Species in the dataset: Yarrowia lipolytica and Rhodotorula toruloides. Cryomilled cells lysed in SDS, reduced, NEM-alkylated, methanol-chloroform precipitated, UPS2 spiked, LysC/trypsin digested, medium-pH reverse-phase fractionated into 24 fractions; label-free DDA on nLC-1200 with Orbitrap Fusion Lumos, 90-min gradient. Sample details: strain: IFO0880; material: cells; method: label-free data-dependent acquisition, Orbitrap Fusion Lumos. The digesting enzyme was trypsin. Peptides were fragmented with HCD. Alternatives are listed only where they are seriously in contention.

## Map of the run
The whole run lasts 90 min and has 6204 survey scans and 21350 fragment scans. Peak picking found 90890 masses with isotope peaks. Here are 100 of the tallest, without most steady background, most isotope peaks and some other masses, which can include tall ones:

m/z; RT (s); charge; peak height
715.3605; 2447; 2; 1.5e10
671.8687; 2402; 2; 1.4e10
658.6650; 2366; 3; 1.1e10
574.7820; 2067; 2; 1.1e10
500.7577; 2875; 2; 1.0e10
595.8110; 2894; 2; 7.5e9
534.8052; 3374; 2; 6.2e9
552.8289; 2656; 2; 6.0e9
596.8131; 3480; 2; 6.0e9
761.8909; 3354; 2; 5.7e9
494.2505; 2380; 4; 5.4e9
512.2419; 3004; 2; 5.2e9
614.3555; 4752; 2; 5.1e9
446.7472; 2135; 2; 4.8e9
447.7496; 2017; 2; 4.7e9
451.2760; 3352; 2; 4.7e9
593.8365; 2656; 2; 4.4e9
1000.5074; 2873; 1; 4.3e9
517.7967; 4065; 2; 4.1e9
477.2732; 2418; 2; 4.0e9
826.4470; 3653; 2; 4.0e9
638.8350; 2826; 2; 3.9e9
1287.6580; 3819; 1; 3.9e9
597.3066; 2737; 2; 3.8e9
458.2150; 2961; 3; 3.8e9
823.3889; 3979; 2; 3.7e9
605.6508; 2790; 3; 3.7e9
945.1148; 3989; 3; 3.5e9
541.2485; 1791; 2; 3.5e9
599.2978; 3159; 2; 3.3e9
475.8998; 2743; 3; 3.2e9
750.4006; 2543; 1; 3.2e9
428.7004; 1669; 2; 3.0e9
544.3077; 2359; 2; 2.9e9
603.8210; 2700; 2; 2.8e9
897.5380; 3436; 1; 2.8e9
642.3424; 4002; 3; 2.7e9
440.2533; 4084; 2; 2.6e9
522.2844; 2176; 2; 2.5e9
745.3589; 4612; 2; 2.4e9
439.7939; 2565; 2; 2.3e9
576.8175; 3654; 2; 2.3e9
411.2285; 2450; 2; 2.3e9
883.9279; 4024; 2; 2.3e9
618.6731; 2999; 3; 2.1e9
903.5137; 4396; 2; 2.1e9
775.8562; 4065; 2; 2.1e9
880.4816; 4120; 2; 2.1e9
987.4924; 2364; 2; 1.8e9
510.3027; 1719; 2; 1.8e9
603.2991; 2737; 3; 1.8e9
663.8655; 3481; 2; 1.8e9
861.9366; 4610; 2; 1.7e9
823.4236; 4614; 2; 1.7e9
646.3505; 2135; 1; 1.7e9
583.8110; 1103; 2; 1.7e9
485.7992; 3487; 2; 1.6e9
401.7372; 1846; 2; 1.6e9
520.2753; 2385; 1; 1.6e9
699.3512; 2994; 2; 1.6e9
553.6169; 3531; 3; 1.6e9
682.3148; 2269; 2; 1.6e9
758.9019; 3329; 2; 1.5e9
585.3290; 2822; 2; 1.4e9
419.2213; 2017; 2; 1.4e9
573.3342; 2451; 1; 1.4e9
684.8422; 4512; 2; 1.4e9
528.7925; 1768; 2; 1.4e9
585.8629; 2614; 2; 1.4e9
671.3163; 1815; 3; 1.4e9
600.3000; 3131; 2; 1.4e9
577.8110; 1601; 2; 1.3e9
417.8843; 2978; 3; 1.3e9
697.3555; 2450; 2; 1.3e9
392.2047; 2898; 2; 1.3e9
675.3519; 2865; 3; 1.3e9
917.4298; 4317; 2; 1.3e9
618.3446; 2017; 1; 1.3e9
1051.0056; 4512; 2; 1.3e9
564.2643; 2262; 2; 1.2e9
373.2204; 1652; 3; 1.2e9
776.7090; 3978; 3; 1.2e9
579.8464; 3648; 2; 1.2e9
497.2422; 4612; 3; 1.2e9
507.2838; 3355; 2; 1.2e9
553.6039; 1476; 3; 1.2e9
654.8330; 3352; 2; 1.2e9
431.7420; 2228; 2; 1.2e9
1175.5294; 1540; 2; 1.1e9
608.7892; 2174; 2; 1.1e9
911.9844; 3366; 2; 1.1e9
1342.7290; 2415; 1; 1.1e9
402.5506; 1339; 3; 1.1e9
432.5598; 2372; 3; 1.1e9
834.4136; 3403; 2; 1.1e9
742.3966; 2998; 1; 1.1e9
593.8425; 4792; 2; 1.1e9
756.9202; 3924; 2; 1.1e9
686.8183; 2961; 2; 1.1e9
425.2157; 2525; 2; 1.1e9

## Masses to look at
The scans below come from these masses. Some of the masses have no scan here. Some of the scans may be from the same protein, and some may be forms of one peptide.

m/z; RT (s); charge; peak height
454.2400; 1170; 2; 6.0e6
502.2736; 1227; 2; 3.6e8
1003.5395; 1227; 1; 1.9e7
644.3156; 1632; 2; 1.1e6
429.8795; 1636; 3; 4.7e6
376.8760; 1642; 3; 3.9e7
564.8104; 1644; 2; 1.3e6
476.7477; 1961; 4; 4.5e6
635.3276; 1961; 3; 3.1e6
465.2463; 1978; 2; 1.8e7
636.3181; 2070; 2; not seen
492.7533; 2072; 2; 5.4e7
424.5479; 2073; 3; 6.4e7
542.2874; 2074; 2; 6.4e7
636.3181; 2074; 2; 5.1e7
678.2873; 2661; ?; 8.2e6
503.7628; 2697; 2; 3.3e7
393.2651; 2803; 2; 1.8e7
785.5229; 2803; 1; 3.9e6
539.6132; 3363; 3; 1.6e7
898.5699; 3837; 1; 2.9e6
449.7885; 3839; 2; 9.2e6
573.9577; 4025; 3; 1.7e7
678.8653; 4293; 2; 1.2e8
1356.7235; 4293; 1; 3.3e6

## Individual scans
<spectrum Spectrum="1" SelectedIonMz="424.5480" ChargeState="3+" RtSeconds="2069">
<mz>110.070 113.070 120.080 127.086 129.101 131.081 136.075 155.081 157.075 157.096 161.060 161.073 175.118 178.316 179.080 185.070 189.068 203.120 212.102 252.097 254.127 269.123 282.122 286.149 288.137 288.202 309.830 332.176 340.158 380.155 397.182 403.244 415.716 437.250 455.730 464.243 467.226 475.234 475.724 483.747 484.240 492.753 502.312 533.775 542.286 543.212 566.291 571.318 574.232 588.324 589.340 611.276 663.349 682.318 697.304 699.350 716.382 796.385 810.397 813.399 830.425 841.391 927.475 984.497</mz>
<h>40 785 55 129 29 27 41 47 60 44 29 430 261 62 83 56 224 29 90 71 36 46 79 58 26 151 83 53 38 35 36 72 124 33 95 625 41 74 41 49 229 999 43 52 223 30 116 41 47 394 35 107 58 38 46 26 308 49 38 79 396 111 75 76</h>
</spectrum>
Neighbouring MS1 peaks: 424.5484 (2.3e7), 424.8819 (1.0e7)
Sequence: GMVGPNQYHIR
Estimated probability: 0.99
Protein: Malate synthase (RHTO0S_01e05138g, A0A061AK45)
Peaks accounted for: 492.75 is y8++, 464.24 is y7++, 161.07 is a2, 830.43 is y6, 588.32 is y4, 716.38 is y5, 175.12 is y1, 484.24 is y8-NH3++, 189.07 is b2, 542.29 is y9++, 288.20 is y2, 127.09 is int(GP-CO), 415.72 is y6++, 455.73 is y7-NH3++, 212.10 is int(PN), 813.40 is y6-NH3, 984.50 is y8, 927.48 is y7, 286.15 is y4-NH3++, 533.78 is y9-NH3++, 155.08 is int(GP), 269.12 is int(GPN), 157.10 is int(VG), 136.08 is Imm-Y, 110.07 is Imm-H, 340.16 is int(PNQ), 397.18 is int(GPNQ), 129.10 is int(VG-CO), 699.35 is y5-NH3, 288.14 is b3

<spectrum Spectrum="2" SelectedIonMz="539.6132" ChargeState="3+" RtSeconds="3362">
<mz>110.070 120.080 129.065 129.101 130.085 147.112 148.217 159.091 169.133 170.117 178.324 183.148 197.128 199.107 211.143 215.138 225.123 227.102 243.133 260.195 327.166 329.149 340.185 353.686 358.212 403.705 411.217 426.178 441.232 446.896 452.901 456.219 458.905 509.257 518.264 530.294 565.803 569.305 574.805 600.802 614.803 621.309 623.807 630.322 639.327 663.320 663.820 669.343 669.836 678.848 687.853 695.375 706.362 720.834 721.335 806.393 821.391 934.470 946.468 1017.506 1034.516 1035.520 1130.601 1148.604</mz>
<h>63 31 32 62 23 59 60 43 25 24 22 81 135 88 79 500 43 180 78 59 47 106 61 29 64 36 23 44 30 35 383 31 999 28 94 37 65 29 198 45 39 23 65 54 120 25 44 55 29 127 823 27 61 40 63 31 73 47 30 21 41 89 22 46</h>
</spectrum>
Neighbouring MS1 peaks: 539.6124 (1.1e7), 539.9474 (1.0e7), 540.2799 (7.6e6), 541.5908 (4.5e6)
Sequence: EIPEITLDHLDGHK
Estimated probability: 0.99
Protein: Putative glycosyl hydrolase (AAT19DRAFT_12126, A0A2T0AFD4)
Peaks accounted for: 458.91 is y12+++, 687.85 is y12++, 215.14 is a2, 574.81 is y10++, 227.10 is int(PE), 678.85 is y12-H2O++, 639.33 is y11++, 518.26 is y9++, 1035.52 is y9, 199.11 is int(PE-CO), 183.15 is int(IP-CO), 211.14 is int(IP), 243.13 is b2, 821.39 is y7, 565.80 is y10-H2O++, 110.07 is Imm-H, 129.10 is y1-H2O, 706.36 is y6, 340.19 is b3, 147.11 is y1, 669.34 is int(PEITLD), 630.32 is y11-H2O++, 934.47 is y8, 1148.60 is y10, 225.12 is b2-H2O, 456.22 is y4, 441.23 is int(PEIT), 569.31 is y5, 353.69 is y6++, 509.26 is y9-H2O++, 130.09 is y1-NH3, 1130.60 is y10-H2O, 1017.51 is y9-H2O

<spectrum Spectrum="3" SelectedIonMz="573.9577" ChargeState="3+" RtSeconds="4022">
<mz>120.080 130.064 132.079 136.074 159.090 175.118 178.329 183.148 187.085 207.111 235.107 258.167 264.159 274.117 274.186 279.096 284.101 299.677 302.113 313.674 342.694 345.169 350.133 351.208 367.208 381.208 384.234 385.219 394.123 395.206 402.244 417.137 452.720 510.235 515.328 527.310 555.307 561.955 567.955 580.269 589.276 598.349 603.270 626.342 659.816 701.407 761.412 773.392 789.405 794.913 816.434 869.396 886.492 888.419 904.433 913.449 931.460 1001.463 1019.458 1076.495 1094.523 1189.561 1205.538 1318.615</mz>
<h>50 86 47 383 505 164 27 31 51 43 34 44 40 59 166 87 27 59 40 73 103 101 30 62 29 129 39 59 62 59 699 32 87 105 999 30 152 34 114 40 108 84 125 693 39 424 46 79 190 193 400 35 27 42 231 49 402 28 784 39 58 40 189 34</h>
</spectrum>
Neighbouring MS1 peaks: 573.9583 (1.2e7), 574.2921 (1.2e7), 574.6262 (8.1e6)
Sequence: MGRPLAYDDWLQVR
Estimated probability: 0.99
Protein: Putative glycosyl hydrolase (AAT19DRAFT_12126, A0A2T0AFD4)
Peaks accounted for: 515.33 is y4, 1019.46 is b9, 402.24 is y3, 626.34 is b6, 159.09 is Imm-W, 701.41 is y5, 931.46 is y7, 816.43 is y6, 136.07 is Imm-Y, 904.43 is b8, 794.91 is y13++, 789.41 is b7, 1205.54 is b10, 274.19 is y2, 175.12 is y1, 555.31 is b5, 603.27 is b10++, 567.96 is precursor-H2O+++, 510.24 is b9++, 342.69 is y5-NH3++, 345.17 is b3, 452.72 is b8++, 279.10 is int(YD), 598.35 is a6, 313.67 is b6++, 351.21 is y5++, 394.12 is int(YDD), 395.21 is b7++, 385.22 is y3-NH3, 274.12 is int(DW-CO), 1094.52 is y8, 913.45 is y7-H2O, 761.41 is a7, 258.17 is y4++, 207.11 is int(AY-CO), 302.11 is int(DW), 659.82 is b11++, 384.23 is y3-H2O, 235.11 is int(AY), 1318.62 is b11, 417.14 is int(DDW), 527.31 is a5, 350.13 is int(AYD)

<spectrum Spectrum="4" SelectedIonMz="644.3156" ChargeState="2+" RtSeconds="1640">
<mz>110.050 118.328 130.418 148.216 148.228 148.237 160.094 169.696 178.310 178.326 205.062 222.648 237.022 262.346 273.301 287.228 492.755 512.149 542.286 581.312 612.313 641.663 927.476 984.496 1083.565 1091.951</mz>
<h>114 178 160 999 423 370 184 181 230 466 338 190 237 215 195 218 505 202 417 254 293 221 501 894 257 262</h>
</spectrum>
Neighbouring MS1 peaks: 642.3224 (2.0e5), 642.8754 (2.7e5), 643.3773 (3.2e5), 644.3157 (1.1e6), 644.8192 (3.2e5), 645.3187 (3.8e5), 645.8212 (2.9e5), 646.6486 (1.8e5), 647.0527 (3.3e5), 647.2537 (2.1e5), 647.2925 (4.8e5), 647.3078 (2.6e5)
Relative to scan 1, the neutral mass is about 15.99 Da heavier. Shared peaks include that scan's y7, y8, y8++ and y9++. Moved by the same mass: that scan's b2 to 205.06.
Sequence: GM[+15.9949]VGPNQYHIR
Estimated probability: 0.90
Protein: Malate synthase (RHTO0S_01e05138g, A0A061AK45)
Peaks accounted for: 984.50 is y8, 492.76 is y8++, 927.48 is y7, 542.29 is y9++, 205.06 is b2, 612.31 is precursor-CH4SO++, 1083.57 is y9

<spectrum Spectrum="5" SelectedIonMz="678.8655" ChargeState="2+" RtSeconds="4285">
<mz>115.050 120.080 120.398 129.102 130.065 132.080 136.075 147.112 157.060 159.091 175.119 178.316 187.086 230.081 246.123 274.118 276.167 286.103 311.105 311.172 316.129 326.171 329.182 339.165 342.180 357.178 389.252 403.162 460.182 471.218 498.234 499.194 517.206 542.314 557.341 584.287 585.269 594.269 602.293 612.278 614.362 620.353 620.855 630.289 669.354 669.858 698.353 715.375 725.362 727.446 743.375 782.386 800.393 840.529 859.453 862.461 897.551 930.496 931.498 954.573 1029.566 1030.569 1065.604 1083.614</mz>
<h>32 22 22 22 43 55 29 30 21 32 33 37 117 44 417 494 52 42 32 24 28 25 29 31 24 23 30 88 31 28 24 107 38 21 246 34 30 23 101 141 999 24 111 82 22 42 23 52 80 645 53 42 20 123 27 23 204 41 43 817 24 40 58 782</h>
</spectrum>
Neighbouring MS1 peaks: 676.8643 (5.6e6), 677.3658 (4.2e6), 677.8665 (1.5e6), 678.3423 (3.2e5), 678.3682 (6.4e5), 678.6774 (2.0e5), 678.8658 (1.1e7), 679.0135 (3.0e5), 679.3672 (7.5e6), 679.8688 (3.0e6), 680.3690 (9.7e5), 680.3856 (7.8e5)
Sequence: SWEGGLLGPALTR
Estimated probability: 0.99
Protein: Proteasome assembly chaperone 2 (Rt10032_c11g4443, A0A511KKM8)
Peaks accounted for: 614.36 is y6, 954.57 is y10, 1083.61 is y11, 727.45 is y7, 274.12 is b2, 246.12 is a2, 557.34 is y5, 897.55 is y9, 612.28 is b6-H2O, 840.53 is y8, 499.19 is b5-H2O, 602.29 is a6, 403.16 is b3, 630.29 is b6, 725.36 is b7-H2O, 1065.60 is y11-H2O, 743.38 is b7, 715.38 is a7, 276.17 is y2, 669.86 is precursor-H2O++, 782.39 is b8-H2O, 517.21 is b5, 175.12 is y1, 159.09 is Imm-W, 115.05 is int(GG), 460.18 is b4, 389.25 is y3, 316.13 is int(WE), 357.18 is int(EGGL), 542.31 is y11++, 800.39 is b8

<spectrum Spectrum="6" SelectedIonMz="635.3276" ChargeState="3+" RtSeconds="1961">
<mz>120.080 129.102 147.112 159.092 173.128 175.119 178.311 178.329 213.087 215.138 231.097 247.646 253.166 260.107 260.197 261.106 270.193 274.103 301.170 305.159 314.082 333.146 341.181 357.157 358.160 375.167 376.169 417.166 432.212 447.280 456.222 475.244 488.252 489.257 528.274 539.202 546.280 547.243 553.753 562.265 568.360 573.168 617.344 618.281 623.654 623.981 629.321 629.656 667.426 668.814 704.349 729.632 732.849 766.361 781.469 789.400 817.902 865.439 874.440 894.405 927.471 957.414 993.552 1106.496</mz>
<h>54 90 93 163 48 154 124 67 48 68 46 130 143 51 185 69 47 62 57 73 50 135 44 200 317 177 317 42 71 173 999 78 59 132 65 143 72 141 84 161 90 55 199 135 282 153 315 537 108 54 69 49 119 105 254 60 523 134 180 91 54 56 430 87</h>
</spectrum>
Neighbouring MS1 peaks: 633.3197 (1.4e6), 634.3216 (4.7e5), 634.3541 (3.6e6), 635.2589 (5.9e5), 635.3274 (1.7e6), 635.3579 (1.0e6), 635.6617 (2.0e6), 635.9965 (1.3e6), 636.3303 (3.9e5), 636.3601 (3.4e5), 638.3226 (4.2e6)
Sequence: LRGIGAVNPDSSNEYRR
Estimated probability: 0.99
Protein: tRNA (guanine(37)-N1)-methyltransferase (FGENESH: predicted gene_9.475, A0A0K3CK22)
Peaks accounted for: 456.22 is y7++, 629.66 is precursor-NH3+++, 817.90 is y15++, 993.55 is b10, 629.32 is precursor-H2O+++, 781.47 is b8, 562.27 is y9++, 175.12 is y1, 253.17 is b2-NH3, 865.44 is b16++, 247.65 is y3++, 732.85 is y13++, 667.43 is b7, 894.41 is y7-NH3, 568.36 is b6, 1106.50 is y9-NH3, 553.75 is y9-NH3++, 789.40 is y14++, 668.81 is y11++, 213.09 is int(PD), 270.19 is b2

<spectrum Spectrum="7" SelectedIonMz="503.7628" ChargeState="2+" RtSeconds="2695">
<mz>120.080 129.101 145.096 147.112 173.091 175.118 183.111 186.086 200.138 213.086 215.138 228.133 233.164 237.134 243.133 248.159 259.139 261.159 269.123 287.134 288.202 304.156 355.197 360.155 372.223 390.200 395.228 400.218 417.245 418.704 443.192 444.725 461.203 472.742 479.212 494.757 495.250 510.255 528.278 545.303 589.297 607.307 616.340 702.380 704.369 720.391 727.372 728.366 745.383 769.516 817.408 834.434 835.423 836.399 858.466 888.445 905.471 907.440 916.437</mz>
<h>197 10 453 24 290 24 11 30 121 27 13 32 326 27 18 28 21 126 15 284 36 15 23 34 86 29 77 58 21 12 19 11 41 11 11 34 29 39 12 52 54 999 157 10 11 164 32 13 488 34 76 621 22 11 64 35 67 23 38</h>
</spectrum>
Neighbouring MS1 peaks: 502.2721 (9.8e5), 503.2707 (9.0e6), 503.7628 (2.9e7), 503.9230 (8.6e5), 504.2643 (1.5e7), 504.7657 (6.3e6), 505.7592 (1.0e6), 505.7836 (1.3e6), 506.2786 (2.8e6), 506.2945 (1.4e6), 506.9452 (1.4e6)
Sequence: TANIPDFTK
Estimated probability: 0.99
Protein: Putative glycosyl hydrolase (AAT19DRAFT_12126, A0A2T0AFD4)
Peaks accounted for: 607.31 is y5, 834.43 is y7, 145.10 is a2, 173.09 is b2, 287.13 is b3, 120.08 is Imm-F, 720.39 is y6, 200.14 is int(NI-CO), 372.22 is a4, 395.23 is y3, 817.41 is y7-NH3, 905.47 is y8, 400.22 is b4, 589.30 is y5-H2O, 461.20 is int(PDFT), 510.26 is y4, 888.45 is y8-NH3, 360.16 is int(PDF), 494.76 is precursor-H2O++, 228.13 is int(NI), 186.09 is int(AN), 495.25 is precursor-NH3++, 248.16 is y2, 213.09 is int(PD), 147.11 is y1, 259.14 is a3, 269.12 is b3-H2O, 304.16 is y5++, 444.73 is y8-NH3++, 129.10 is y1-H2O, 702.38 is y6-H2O
Further peaks fit a co-eluting peptide: FLEAQELR [z=2] - 175.12 is y1, 261.16 is b2, 288.20 is y2, 390.20 is b3, 417.25 is y3, 545.30 is y4, 616.34 is y5, 745.38 is y6, 858.47 is y7

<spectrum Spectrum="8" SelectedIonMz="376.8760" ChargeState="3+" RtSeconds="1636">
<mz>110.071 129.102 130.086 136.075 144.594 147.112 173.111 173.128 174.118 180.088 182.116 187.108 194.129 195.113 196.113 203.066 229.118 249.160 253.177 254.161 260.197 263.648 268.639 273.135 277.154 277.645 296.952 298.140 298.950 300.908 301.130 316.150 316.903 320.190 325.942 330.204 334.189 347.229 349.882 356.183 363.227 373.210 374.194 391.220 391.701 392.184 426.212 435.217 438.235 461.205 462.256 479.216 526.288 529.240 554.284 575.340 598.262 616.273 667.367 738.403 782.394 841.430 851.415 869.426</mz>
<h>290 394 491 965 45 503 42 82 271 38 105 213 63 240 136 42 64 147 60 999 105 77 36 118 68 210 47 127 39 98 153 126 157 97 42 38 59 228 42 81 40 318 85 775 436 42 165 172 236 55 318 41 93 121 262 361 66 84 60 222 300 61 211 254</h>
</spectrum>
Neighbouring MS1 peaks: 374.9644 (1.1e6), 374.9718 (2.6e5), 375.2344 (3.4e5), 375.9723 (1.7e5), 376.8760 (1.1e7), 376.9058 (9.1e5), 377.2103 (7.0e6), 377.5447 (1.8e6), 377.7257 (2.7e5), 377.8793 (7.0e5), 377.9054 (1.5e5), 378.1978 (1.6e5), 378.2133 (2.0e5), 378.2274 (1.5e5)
Sequence: RPHYLDSIK
Estimated probability: 0.99
Protein: Proteasome assembly chaperone 2 (Rt10032_c11g4443, A0A511KKM8)
Peaks accounted for: 254.16 is b2, 136.08 is Imm-Y, 391.22 is b3, 147.11 is y1, 130.09 is y1-NH3, 391.70 is b6++, 129.10 is y1-H2O, 575.34 is y5, 462.26 is y4, 373.21 is b3-H2O, 782.39 is b6, 110.07 is Imm-H, 174.12 is y3++, 554.28 is b4, 869.43 is b7, 438.24 is y7++, 347.23 is y3, 738.40 is y6, 187.11 is b3-H2O++, 851.42 is b7-H2O, 277.65 is b4++, 435.22 is b7++, 426.21 is b7-H2O++, 301.13 is int(HY), 249.16 is int(YL-CO), 196.11 is b3++, 298.14 is int(LDS-H2O), 316.15 is int(LDS), 529.24 is int(HYLD), 273.14 is int(HY-CO), 260.20 is y2, 526.29 is a4, 374.19 is b3-NH3, 277.15 is int(YL), 229.12 is int(LD), 841.43 is a7, 667.37 is b5, 334.19 is b5++, 203.07 is int(DS), 392.18 is int(YLD), 479.22 is int(YLDS), 363.23 is a3, 330.20 is y3-NH3, 268.64 is b4-H2O++

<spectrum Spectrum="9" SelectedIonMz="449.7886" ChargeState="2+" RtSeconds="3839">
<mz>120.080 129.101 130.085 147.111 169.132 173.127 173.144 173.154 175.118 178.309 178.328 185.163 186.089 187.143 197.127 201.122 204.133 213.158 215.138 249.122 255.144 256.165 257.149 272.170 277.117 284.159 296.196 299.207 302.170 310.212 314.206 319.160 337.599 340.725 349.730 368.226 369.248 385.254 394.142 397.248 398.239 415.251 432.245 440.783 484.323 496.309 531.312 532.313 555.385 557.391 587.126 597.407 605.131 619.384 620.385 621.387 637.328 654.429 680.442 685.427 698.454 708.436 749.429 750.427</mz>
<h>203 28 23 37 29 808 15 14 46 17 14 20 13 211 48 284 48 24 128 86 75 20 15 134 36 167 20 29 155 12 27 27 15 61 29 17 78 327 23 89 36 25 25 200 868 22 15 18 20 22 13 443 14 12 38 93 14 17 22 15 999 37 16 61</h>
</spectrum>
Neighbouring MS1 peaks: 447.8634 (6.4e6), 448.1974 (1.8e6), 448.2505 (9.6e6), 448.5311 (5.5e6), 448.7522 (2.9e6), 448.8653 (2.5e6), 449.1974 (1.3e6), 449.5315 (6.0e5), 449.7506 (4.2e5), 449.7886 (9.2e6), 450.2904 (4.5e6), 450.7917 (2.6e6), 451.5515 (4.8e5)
Sequence: SLTLVLPR
Estimated probability: 0.99
Protein: Proteasome assembly chaperone 2 (Rt10032_c11g4443, A0A511KKM8)
Peaks accounted for: 698.45 is y6, 484.32 is y4, 173.13 is a2, 597.41 is y5, 385.25 is y3, 201.12 is b2, 187.14 is int(LT-CO), 440.78 is precursor-H2O++, 284.16 is b3-H2O, 302.17 is b3, 272.17 is y2, 215.14 is int(LT), 255.14 is y2-NH3, 340.73 is y6-H2O++, 197.13 is int(LT-H2O), 175.12 is y1, 299.21 is y5++, 349.73 is y6++, 314.21 is int(TLV), 415.25 is b4, 213.16 is int(LV), 680.44 is y6-H2O, 496.31 is b5-H2O, 296.20 is int(TLV-H2O), 185.16 is int(LV-CO), 368.23 is y3-NH3, 310.21 is int(VLP)

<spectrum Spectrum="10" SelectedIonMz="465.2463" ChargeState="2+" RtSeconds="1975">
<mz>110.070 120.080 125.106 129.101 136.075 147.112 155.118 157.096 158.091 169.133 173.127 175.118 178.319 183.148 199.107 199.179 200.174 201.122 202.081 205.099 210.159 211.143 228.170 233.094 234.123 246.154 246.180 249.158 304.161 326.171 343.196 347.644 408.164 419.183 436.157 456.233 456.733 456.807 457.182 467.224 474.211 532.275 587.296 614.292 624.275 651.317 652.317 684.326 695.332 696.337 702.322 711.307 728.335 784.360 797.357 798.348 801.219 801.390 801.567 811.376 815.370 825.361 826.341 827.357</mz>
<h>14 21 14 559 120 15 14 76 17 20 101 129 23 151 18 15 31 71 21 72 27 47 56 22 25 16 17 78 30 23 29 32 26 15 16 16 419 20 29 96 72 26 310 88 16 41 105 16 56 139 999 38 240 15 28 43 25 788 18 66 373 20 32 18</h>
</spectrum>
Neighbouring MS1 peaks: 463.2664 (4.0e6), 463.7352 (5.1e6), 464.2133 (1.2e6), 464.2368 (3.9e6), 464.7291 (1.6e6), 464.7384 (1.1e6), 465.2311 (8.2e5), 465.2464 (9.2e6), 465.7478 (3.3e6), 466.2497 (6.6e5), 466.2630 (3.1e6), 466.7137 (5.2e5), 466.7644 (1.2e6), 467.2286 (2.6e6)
Sequence: KVDLC[+125.0477]AR
Estimated probability: 0.99
Protein: Malate synthase (RHTO0S_01e05138g, A0A061AK45)
Peaks accounted for: 702.32 is y5, 801.39 is y6, 456.73 is precursor-NH3++, 587.30 is y4, 175.12 is y1, 474.21 is y3, 228.17 is b2, 211.14 is b2-NH3, 200.17 is a2, 457.18 is y3-NH3, 343.20 is b3, 210.16 is b2-H2O, 326.17 is b3-NH3, 158.09 is y1-NH3, 246.15 is y2, 784.36 is y6-NH3

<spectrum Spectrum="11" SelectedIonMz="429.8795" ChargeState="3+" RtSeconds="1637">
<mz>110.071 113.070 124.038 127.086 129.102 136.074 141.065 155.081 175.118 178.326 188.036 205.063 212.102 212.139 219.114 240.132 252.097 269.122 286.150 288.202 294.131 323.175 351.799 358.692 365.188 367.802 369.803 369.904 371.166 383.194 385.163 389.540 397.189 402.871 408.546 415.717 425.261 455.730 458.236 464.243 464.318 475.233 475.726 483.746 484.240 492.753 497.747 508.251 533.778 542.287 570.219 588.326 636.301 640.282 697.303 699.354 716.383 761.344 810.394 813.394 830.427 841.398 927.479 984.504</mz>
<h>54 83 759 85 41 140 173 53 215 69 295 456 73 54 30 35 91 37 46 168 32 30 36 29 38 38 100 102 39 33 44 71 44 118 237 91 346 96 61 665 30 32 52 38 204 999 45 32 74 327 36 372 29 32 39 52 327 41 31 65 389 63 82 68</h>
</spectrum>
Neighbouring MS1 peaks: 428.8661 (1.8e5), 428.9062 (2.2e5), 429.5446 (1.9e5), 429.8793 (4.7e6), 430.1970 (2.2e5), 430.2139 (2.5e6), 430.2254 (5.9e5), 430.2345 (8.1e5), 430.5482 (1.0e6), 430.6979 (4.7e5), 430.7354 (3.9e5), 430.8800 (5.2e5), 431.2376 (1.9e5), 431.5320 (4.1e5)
Same neutral mass as scan 4, in a different charge state and at about the same time. Recurring here: scan 4's b2, y7, y8, y8++ and y9++.
Sequence: GM[+15.9949]VGPNQYHIR
Estimated probability: 0.99
Protein: Malate synthase (RHTO0S_01e05138g, A0A061AK45)
Peaks accounted for: 492.75 is y8++, 464.24 is y7++, 205.06 is b2, 830.43 is y6, 588.33 is y4, 425.26 is y3, 716.38 is y5, 542.29 is y9++, 408.55 is precursor-CH4SO+++, 175.12 is y1, 484.24 is y8-NH3++, 141.07 is b2-CH4SO, 288.20 is y2, 136.07 is Imm-Y, 455.73 is y7-NH3++, 415.72 is y6++, 127.09 is int(GP-CO), 927.48 is y7, 533.78 is y9-NH3++, 212.10 is int(PN), 984.50 is y8, 813.39 is y6-NH3, 110.07 is Imm-H, 155.08 is int(GP), 699.35 is y5-NH3, 286.15 is y4-NH3++, 269.12 is int(GPN), 240.13 is b3-CH4SO, 640.28 is int(PNQYH), 508.25 is b6-CH4SO, 358.69 is y5++

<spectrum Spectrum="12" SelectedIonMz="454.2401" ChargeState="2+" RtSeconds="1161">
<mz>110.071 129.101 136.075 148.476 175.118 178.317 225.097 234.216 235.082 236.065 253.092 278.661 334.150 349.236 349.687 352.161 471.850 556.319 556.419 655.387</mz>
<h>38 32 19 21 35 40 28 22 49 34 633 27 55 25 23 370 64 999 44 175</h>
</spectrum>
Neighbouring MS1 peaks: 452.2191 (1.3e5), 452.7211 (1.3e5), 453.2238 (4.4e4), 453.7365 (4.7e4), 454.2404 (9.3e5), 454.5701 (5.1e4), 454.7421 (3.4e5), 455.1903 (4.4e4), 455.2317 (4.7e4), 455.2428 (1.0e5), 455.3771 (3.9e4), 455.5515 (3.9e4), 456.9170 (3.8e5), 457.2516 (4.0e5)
Sequence: DHVPAVGGR
Estimated probability: 0.75
Protein: Proteasome assembly chaperone 2 (Rt10032_c11g4443, A0A511KKM8), if the peptide is right
Peaks accounted for: 556.32 is y6, 253.09 is b2, 352.16 is b3, 655.39 is y7, 334.15 is b3-H2O, 235.08 is b2-H2O, 110.07 is Imm-H, 175.12 is y1, 225.10 is a2, 278.66 is y6++

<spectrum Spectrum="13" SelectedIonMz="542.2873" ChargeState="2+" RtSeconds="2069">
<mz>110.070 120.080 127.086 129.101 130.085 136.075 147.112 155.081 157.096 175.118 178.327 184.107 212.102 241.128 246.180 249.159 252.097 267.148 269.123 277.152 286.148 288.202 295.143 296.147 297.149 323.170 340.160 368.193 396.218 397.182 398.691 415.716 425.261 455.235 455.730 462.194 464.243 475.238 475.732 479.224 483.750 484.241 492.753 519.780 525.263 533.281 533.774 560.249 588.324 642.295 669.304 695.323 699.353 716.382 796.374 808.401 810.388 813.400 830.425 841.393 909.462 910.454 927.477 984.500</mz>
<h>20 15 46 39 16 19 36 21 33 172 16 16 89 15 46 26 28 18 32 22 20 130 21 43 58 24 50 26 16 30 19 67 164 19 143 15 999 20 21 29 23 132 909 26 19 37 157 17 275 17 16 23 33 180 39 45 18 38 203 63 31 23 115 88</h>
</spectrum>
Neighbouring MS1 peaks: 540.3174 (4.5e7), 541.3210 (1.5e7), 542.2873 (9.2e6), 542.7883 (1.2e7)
Against scan 1, the neutral mass is about 188.06 Da lighter. The two peak together, so the shorter may have broken off the longer in the ion source. The peaks in common include that scan's y4, y5, y6, y6++, y7, y7++, y8 and y8++.
Sequence: VGPNQYHIR
Estimated probability: 0.99
Protein: Malate synthase (RHTO0S_01e05138g, A0A061AK45)
Peaks accounted for: 464.24 is y7++, 492.75 is y8++, 588.32 is y4, 830.43 is y6, 716.38 is y5, 175.12 is y1, 425.26 is y3, 533.77 is precursor-NH3++, 455.73 is y7-NH3++, 484.24 is y8-NH3++, 288.20 is y2, 927.48 is y7, 212.10 is int(PN), 984.50 is y8, 415.72 is y6++, 340.16 is int(PNQ), 127.09 is int(GP-CO), 796.37 is b7, 129.10 is a2, 813.40 is y6-NH3, 533.28 is precursor-H2O++, 157.10 is b2, 699.35 is y5-NH3, 269.12 is int(GPN), 909.46 is b8, 397.18 is int(GPNQ), 479.22 is b5-NH3, 368.19 is b4, 910.45 is y7-NH3, 155.08 is int(GP), 110.07 is Imm-H, 398.69 is b7++, 136.08 is Imm-Y, 455.24 is b8++, 184.11 is int(PN-CO)

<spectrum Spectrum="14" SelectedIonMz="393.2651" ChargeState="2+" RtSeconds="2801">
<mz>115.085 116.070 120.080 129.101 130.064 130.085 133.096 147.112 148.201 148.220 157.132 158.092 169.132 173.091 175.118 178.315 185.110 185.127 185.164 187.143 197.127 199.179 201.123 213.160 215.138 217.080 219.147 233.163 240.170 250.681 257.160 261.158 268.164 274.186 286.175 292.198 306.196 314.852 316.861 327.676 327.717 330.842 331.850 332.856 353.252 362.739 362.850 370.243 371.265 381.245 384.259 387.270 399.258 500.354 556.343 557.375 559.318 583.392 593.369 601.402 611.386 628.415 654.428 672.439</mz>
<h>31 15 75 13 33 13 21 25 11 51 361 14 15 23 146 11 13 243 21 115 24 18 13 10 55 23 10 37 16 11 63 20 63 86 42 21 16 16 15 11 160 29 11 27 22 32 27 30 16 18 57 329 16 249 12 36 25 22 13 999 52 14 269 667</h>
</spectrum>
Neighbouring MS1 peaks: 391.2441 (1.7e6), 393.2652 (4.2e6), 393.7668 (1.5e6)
Sequence: IATLIVR
Estimated probability: 0.99
Protein: Malate synthase (RHTO0S_01e05138g, A0A061AK45)
Peaks accounted for: 601.40 is y5, 672.44 is y6, 157.13 is a2, 387.27 is y3, 654.43 is y6-H2O, 500.35 is y4, 185.13 is b2, 327.72 is y6-H2O++, 175.12 is y1, 187.14 is int(TL-CO), 274.19 is y2, 268.16 is b3-H2O, 257.16 is y2-NH3, 384.26 is precursor-H2O++, 215.14 is int(TL), 286.18 is b3, 370.24 is y3-NH3, 197.13 is int(TL-H2O), 173.09 is int(AT), 583.39 is y5-H2O, 292.20 is y5-H2O++, 185.16 is int(IV-CO), 381.25 is b4-H2O, 399.26 is b4, 371.27 is a4, 158.09 is y1-NH3, 250.68 is y4++, 213.16 is int(IV)

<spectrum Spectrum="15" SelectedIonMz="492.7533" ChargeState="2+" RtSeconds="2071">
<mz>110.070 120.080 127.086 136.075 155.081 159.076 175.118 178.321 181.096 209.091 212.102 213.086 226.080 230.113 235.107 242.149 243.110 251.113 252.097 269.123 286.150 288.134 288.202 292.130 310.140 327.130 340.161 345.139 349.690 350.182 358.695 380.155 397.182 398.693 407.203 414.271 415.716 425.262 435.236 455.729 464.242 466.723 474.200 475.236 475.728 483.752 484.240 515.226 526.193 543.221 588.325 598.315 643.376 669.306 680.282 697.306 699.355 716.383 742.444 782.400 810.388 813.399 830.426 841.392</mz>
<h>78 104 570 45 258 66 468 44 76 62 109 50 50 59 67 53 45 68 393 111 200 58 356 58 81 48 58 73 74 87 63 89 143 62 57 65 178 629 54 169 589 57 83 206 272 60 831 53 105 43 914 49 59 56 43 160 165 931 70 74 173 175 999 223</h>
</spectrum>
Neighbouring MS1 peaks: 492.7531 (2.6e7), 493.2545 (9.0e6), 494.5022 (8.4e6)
Relative to scan 13, this peptide measures about 99.07 Da lighter. The two peak together, so the shorter may have broken off the longer in the ion source. Recurring here: scan 13's y1, y2, y3, y4, y5, y6, y6++ and y7++. Shifted by that mass: scan 13's b4 to 269.12 (b3 here), b7 to 697.31 (b6 here), b8 to 810.39 (b7 here).
Sequence: GPNQYHIR
Estimated probability: 0.99
Protein: Malate synthase (RHTO0S_01e05138g, A0A061AK45)
Peaks accounted for: 830.43 is y6, 716.38 is y5, 588.33 is y4, 484.24 is precursor-NH3++, 425.26 is y3, 464.24 is y7++, 127.09 is a2, 175.12 is y1, 252.10 is b3-NH3, 288.20 is y2, 155.08 is b2, 286.15 is y4-NH3++, 415.72 is y6++, 813.40 is y6-NH3, 810.39 is b7, 455.73 is y7-NH3++, 699.36 is y5-NH3, 697.31 is b6, 397.18 is b4, 269.12 is b3, 212.10 is int(PN), 380.16 is b4-NH3, 350.18 is y5-NH3++, 110.07 is Imm-H, 251.11 is b3-H2O, 358.70 is y5++, 483.75 is precursor-H2O++, 340.16 is int(PNQ), 292.13 is int(QY), 407.20 is y6-NH3++, 669.31 is a6, 136.08 is Imm-Y, 243.11 is int(NQ), 543.22 is b5-NH3, 680.28 is b6-NH3

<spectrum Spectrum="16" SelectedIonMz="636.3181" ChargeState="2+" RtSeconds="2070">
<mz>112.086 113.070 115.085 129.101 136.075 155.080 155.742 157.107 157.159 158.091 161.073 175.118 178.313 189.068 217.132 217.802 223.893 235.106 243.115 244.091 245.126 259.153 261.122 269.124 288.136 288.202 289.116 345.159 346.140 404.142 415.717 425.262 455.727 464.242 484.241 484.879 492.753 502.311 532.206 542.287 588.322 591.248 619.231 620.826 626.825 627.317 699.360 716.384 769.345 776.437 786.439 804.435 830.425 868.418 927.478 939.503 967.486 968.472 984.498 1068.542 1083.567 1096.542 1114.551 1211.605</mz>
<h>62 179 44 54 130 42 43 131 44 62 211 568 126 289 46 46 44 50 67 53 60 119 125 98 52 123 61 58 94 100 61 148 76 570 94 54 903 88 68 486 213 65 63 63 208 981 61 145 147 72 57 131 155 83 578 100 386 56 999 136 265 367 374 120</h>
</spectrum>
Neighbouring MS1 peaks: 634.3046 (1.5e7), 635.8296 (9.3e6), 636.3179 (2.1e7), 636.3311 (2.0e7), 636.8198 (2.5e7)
The same neutral mass as scan 1, in a different charge state and at about the same time. The peaks in common include scan 1's y5, y6, y6++, y7, y7++, y8, y8++ and y9++.
Sequence: GMVGPNQYHIR
Estimated probability: 0.99
Protein: Malate synthase (RHTO0S_01e05138g, A0A061AK45)
Peaks accounted for: 984.50 is y8, 627.32 is precursor-H2O++, 492.75 is y8++, 927.48 is y7, 464.24 is y7++, 175.12 is y1, 542.29 is y9++, 189.07 is b2, 1083.57 is y9, 588.32 is y4, 161.07 is a2, 830.43 is y6, 425.26 is y3, 716.38 is y5, 157.11 is y1-H2O, 136.08 is Imm-Y, 288.20 is y2, 269.12 is int(GPN), 484.24 is y8-NH3++, 455.73 is y7-NH3++, 158.09 is y1-NH3, 112.09 is Imm-R-NH3, 699.36 is y5-NH3, 415.72 is y6++, 345.16 is b4, 288.14 is b3, 155.08 is int(GP)

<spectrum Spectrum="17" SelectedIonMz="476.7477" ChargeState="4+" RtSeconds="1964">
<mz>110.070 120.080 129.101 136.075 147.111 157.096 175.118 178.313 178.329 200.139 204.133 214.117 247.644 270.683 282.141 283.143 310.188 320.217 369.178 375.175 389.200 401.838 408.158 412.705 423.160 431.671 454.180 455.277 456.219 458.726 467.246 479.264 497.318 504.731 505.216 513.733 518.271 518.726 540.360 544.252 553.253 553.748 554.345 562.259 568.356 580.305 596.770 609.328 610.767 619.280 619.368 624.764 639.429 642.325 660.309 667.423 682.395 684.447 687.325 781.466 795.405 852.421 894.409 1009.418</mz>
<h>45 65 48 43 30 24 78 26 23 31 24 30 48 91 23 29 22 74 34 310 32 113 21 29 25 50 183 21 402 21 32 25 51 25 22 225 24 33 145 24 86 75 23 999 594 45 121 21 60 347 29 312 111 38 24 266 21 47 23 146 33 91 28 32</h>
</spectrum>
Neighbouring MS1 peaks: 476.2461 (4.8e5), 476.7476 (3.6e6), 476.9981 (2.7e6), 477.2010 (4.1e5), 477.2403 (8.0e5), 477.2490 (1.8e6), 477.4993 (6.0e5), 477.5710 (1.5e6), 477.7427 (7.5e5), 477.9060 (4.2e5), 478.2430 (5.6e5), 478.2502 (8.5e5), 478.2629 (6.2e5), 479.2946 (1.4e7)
The same neutral mass as scan 6, in a different charge state and at about the same time. Shared peaks include scan 6's b6, b7, b8, y1, y3++, y7++ and y9++.
Sequence: LRGIGAVNPDSSNEYRR
Estimated probability: 0.99
Protein: tRNA (guanine(37)-N1)-methyltransferase (FGENESH: predicted gene_9.475, A0A0K3CK22)
Peaks accounted for: 562.26 is y9++, 568.36 is b6, 456.22 is y7++, 619.28 is y10++, 375.18 is y9+++, 667.42 is b7, 513.73 is y8++, 781.47 is b8, 540.36 is a6, 639.43 is a7, 553.25 is y9-H2O++, 175.12 is y1, 553.75 is y9-NH3++, 610.77 is y10-NH3++, 497.32 is b5, 247.64 is y3++, 136.08 is Imm-Y, 214.12 is int(VN), 412.71 is y6++, 894.41 is y7-NH3, 504.73 is y8-H2O++, 310.19 is b3-NH3, 505.22 is y8-NH3++

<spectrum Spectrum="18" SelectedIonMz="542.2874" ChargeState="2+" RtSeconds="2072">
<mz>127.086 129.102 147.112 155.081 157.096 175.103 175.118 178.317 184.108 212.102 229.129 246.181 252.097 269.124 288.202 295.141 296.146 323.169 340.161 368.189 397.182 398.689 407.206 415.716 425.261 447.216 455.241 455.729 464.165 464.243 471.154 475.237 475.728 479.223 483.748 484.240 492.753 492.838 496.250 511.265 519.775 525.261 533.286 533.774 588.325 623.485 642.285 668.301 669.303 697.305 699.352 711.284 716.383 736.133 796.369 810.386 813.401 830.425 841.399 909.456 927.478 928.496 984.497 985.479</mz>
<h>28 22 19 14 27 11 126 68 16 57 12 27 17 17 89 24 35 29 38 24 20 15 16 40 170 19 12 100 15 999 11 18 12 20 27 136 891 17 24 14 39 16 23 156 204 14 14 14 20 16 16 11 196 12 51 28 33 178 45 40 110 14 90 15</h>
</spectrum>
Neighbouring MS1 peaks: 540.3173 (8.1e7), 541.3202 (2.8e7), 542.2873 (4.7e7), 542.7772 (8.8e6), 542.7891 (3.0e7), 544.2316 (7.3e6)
The same precursor as scan 13 and at about the same time. The peaks in common include that scan's y4, y5, y6, y6++, y7, y7++, y8 and y8++.
Sequence: VGPNQYHIR
Estimated probability: 0.99
Protein: Malate synthase (RHTO0S_01e05138g, A0A061AK45)
Peaks accounted for: 464.24 is y7++, 492.75 is y8++, 588.33 is y4, 716.38 is y5, 830.43 is y6, 425.26 is y3, 533.77 is precursor-NH3++, 484.24 is y8-NH3++, 175.12 is y1, 927.48 is y7, 455.73 is y7-NH3++, 984.50 is y8, 288.20 is y2, 212.10 is int(PN), 796.37 is b7, 415.72 is y6++, 909.46 is b8, 340.16 is int(PNQ), 813.40 is y6-NH3, 127.09 is int(GP-CO), 157.10 is b2, 496.25 is b5, 368.19 is b4, 533.29 is precursor-H2O++, 129.10 is a2, 397.18 is int(GPNQ), 479.22 is b5-NH3, 269.12 is int(GPN), 184.11 is int(PN-CO), 699.35 is y5-NH3, 407.21 is y6-NH3++, 398.69 is b7++, 642.29 is b6-NH3, 155.08 is int(GP)

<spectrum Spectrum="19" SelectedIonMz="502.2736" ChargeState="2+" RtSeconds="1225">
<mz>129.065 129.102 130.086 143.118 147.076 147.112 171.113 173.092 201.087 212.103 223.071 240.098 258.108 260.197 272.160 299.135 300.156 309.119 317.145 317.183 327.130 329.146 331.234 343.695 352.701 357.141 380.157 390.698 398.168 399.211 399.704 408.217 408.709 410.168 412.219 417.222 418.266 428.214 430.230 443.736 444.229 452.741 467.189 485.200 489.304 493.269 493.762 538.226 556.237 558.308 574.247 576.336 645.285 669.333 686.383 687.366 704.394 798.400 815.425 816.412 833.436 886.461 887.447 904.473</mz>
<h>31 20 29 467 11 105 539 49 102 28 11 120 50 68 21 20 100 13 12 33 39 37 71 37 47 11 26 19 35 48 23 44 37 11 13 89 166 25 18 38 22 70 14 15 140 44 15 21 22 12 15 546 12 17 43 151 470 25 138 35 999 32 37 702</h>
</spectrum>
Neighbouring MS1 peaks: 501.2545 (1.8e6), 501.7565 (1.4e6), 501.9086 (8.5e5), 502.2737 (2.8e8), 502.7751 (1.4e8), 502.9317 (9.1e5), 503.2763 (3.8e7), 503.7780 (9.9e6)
Sequence: VAEQSASALK
Estimated probability: 0.99
Protein: FGENESH: predicted gene_10.30 protein (FGENESH: predicted gene_10.30, A0A0K3CKX2)
Peaks accounted for: 833.44 is y8, 904.47 is y9, 576.34 is y6, 171.11 is b2, 704.39 is y7, 143.12 is a2, 418.27 is y4, 687.37 is y7-NH3, 489.30 is y5, 815.43 is y8-H2O, 240.10 is int(EQ-H2O), 147.11 is y1, 201.09 is int(AE), 300.16 is b3, 417.22 is y8++, 331.23 is y3, 452.74 is y9++, 260.20 is y2, 258.11 is int(EQ), 173.09 is int(AE-CO), 352.70 is y7++, 408.22 is y8-H2O++, 493.27 is precursor-H2O++, 686.38 is y7-H2O, 443.74 is y9-H2O++, 408.71 is y8-NH3++, 887.45 is y9-NH3, 343.70 is y7-H2O++, 329.15 is int(AEQ), 816.41 is y8-NH3, 886.46 is y9-H2O, 130.09 is y1-NH3, 428.21 is b4, 444.23 is y9-NH3++, 272.16 is a3, 129.10 is y1-H2O, 493.76 is precursor-NH3++, 317.15 is int(SASA)

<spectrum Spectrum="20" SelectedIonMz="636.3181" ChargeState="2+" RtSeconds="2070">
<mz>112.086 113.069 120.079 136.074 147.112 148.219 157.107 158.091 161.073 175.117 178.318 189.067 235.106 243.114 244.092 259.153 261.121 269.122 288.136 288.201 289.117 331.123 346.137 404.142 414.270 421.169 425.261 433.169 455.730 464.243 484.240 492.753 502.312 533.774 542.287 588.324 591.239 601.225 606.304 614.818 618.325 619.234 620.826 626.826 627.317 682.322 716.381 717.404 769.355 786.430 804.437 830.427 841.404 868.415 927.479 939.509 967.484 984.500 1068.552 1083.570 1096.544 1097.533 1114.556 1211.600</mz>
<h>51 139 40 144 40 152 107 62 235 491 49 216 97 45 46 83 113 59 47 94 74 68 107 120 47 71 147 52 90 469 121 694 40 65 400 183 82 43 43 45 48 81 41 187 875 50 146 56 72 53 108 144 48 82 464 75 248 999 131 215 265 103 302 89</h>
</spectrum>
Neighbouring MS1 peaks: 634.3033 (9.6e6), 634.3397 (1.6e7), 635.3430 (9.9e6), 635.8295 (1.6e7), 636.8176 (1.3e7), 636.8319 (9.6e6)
Same precursor as scan 16 and at about the same time. Recurring here: scan 16's y5, y6, y7, y7++, y8, y8++, y9 and y9++.
Sequence: GMVGPNQYHIR
Estimated probability: 0.99
Protein: Malate synthase (RHTO0S_01e05138g, A0A061AK45)
Peaks accounted for: 984.50 is y8, 627.32 is precursor-H2O++, 492.75 is y8++, 175.12 is y1, 464.24 is y7++, 927.48 is y7, 542.29 is y9++, 967.48 is y8-NH3, 161.07 is a2, 189.07 is b2, 1083.57 is y9, 588.32 is y4, 425.26 is y3, 716.38 is y5, 136.07 is Imm-Y, 830.43 is y6, 484.24 is y8-NH3++, 157.11 is y1-H2O, 288.20 is y2, 455.73 is y7-NH3++, 533.77 is y9-NH3++, 158.09 is y1-NH3, 269.12 is int(GPN), 112.09 is Imm-R-NH3, 288.14 is b3

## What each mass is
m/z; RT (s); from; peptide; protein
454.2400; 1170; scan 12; DHVPAVGGR (uncertain); Proteasome assembly chaperone 2 (A0A511KKM8), if the peptide is right
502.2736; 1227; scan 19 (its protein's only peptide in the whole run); VAEQSASALK; FGENESH: predicted gene_10.30 protein (A0A0K3CKX2) (rests on one peptide)
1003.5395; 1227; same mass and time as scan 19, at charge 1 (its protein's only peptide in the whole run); VAEQSASALK; FGENESH: predicted gene_10.30 protein (A0A0K3CKX2) (rests on one peptide)
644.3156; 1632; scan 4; GM[+15.9949]VGPNQYHIR; Malate synthase (A0A061AK45)
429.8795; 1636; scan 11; GM[+15.9949]VGPNQYHIR; Malate synthase (A0A061AK45)
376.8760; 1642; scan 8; RPHYLDSIK; Proteasome assembly chaperone 2 (A0A511KKM8)
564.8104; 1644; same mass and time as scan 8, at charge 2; RPHYLDSIK; Proteasome assembly chaperone 2 (A0A511KKM8)
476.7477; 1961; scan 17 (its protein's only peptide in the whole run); LRGIGAVNPDSSNEYRR; tRNA (guanine(37)-N1)-methyltransferase (A0A0K3CK22) (rests on one peptide)
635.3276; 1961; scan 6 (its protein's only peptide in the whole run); LRGIGAVNPDSSNEYRR; tRNA (guanine(37)-N1)-methyltransferase (A0A0K3CK22) (rests on one peptide)
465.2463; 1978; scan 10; KVDLC[+125.0477]AR; Malate synthase (A0A061AK45)
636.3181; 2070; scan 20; GMVGPNQYHIR; Malate synthase (A0A061AK45)
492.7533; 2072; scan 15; GPNQYHIR; Malate synthase (A0A061AK45)
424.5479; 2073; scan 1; GMVGPNQYHIR; Malate synthase (A0A061AK45)
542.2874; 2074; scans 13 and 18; VGPNQYHIR; Malate synthase (A0A061AK45)
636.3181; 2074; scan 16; GMVGPNQYHIR; Malate synthase (A0A061AK45)
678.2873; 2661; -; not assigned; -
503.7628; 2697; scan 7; TANIPDFTK; Putative glycosyl hydrolase (A0A2T0AFD4)
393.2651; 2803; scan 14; IATLIVR; Malate synthase (A0A061AK45)
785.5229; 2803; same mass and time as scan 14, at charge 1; IATLIVR; Malate synthase (A0A061AK45)
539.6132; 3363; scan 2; EIPEITLDHLDGHK; Putative glycosyl hydrolase (A0A2T0AFD4)
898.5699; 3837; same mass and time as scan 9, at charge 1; SLTLVLPR; Proteasome assembly chaperone 2 (A0A511KKM8)
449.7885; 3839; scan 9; SLTLVLPR; Proteasome assembly chaperone 2 (A0A511KKM8)
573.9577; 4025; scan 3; MGRPLAYDDWLQVR; Putative glycosyl hydrolase (A0A2T0AFD4)
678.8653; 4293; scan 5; SWEGGLLGPALTR; Proteasome assembly chaperone 2 (A0A511KKM8)
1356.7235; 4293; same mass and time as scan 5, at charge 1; SWEGGLLGPALTR; Proteasome assembly chaperone 2 (A0A511KKM8)

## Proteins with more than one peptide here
- Scans 1, 4, 10, 11, 13, 14, 15, 16, 18 and 20: 5 peptides of Malate synthase (RHTO0S_01e05138g, A0A061AK45). These scans cover residues 167-173, 390-400 and 505-511 of its 546 residues.
- Scans 2, 3 and 7: 3 peptides of Putative glycosyl hydrolase (AAT19DRAFT_12126, A0A2T0AFD4). These scans cover residues 241-249, 392-405 and 438-451 of its 690 residues.
- Scans 5, 8 and 9: 3 peptides of Proteasome assembly chaperone 2 (Rt10032_c11g4443, A0A511KKM8). These scans cover residues 87-94, 102-110 and 278-290 of its 298 residues. Scan 12 may belong here too.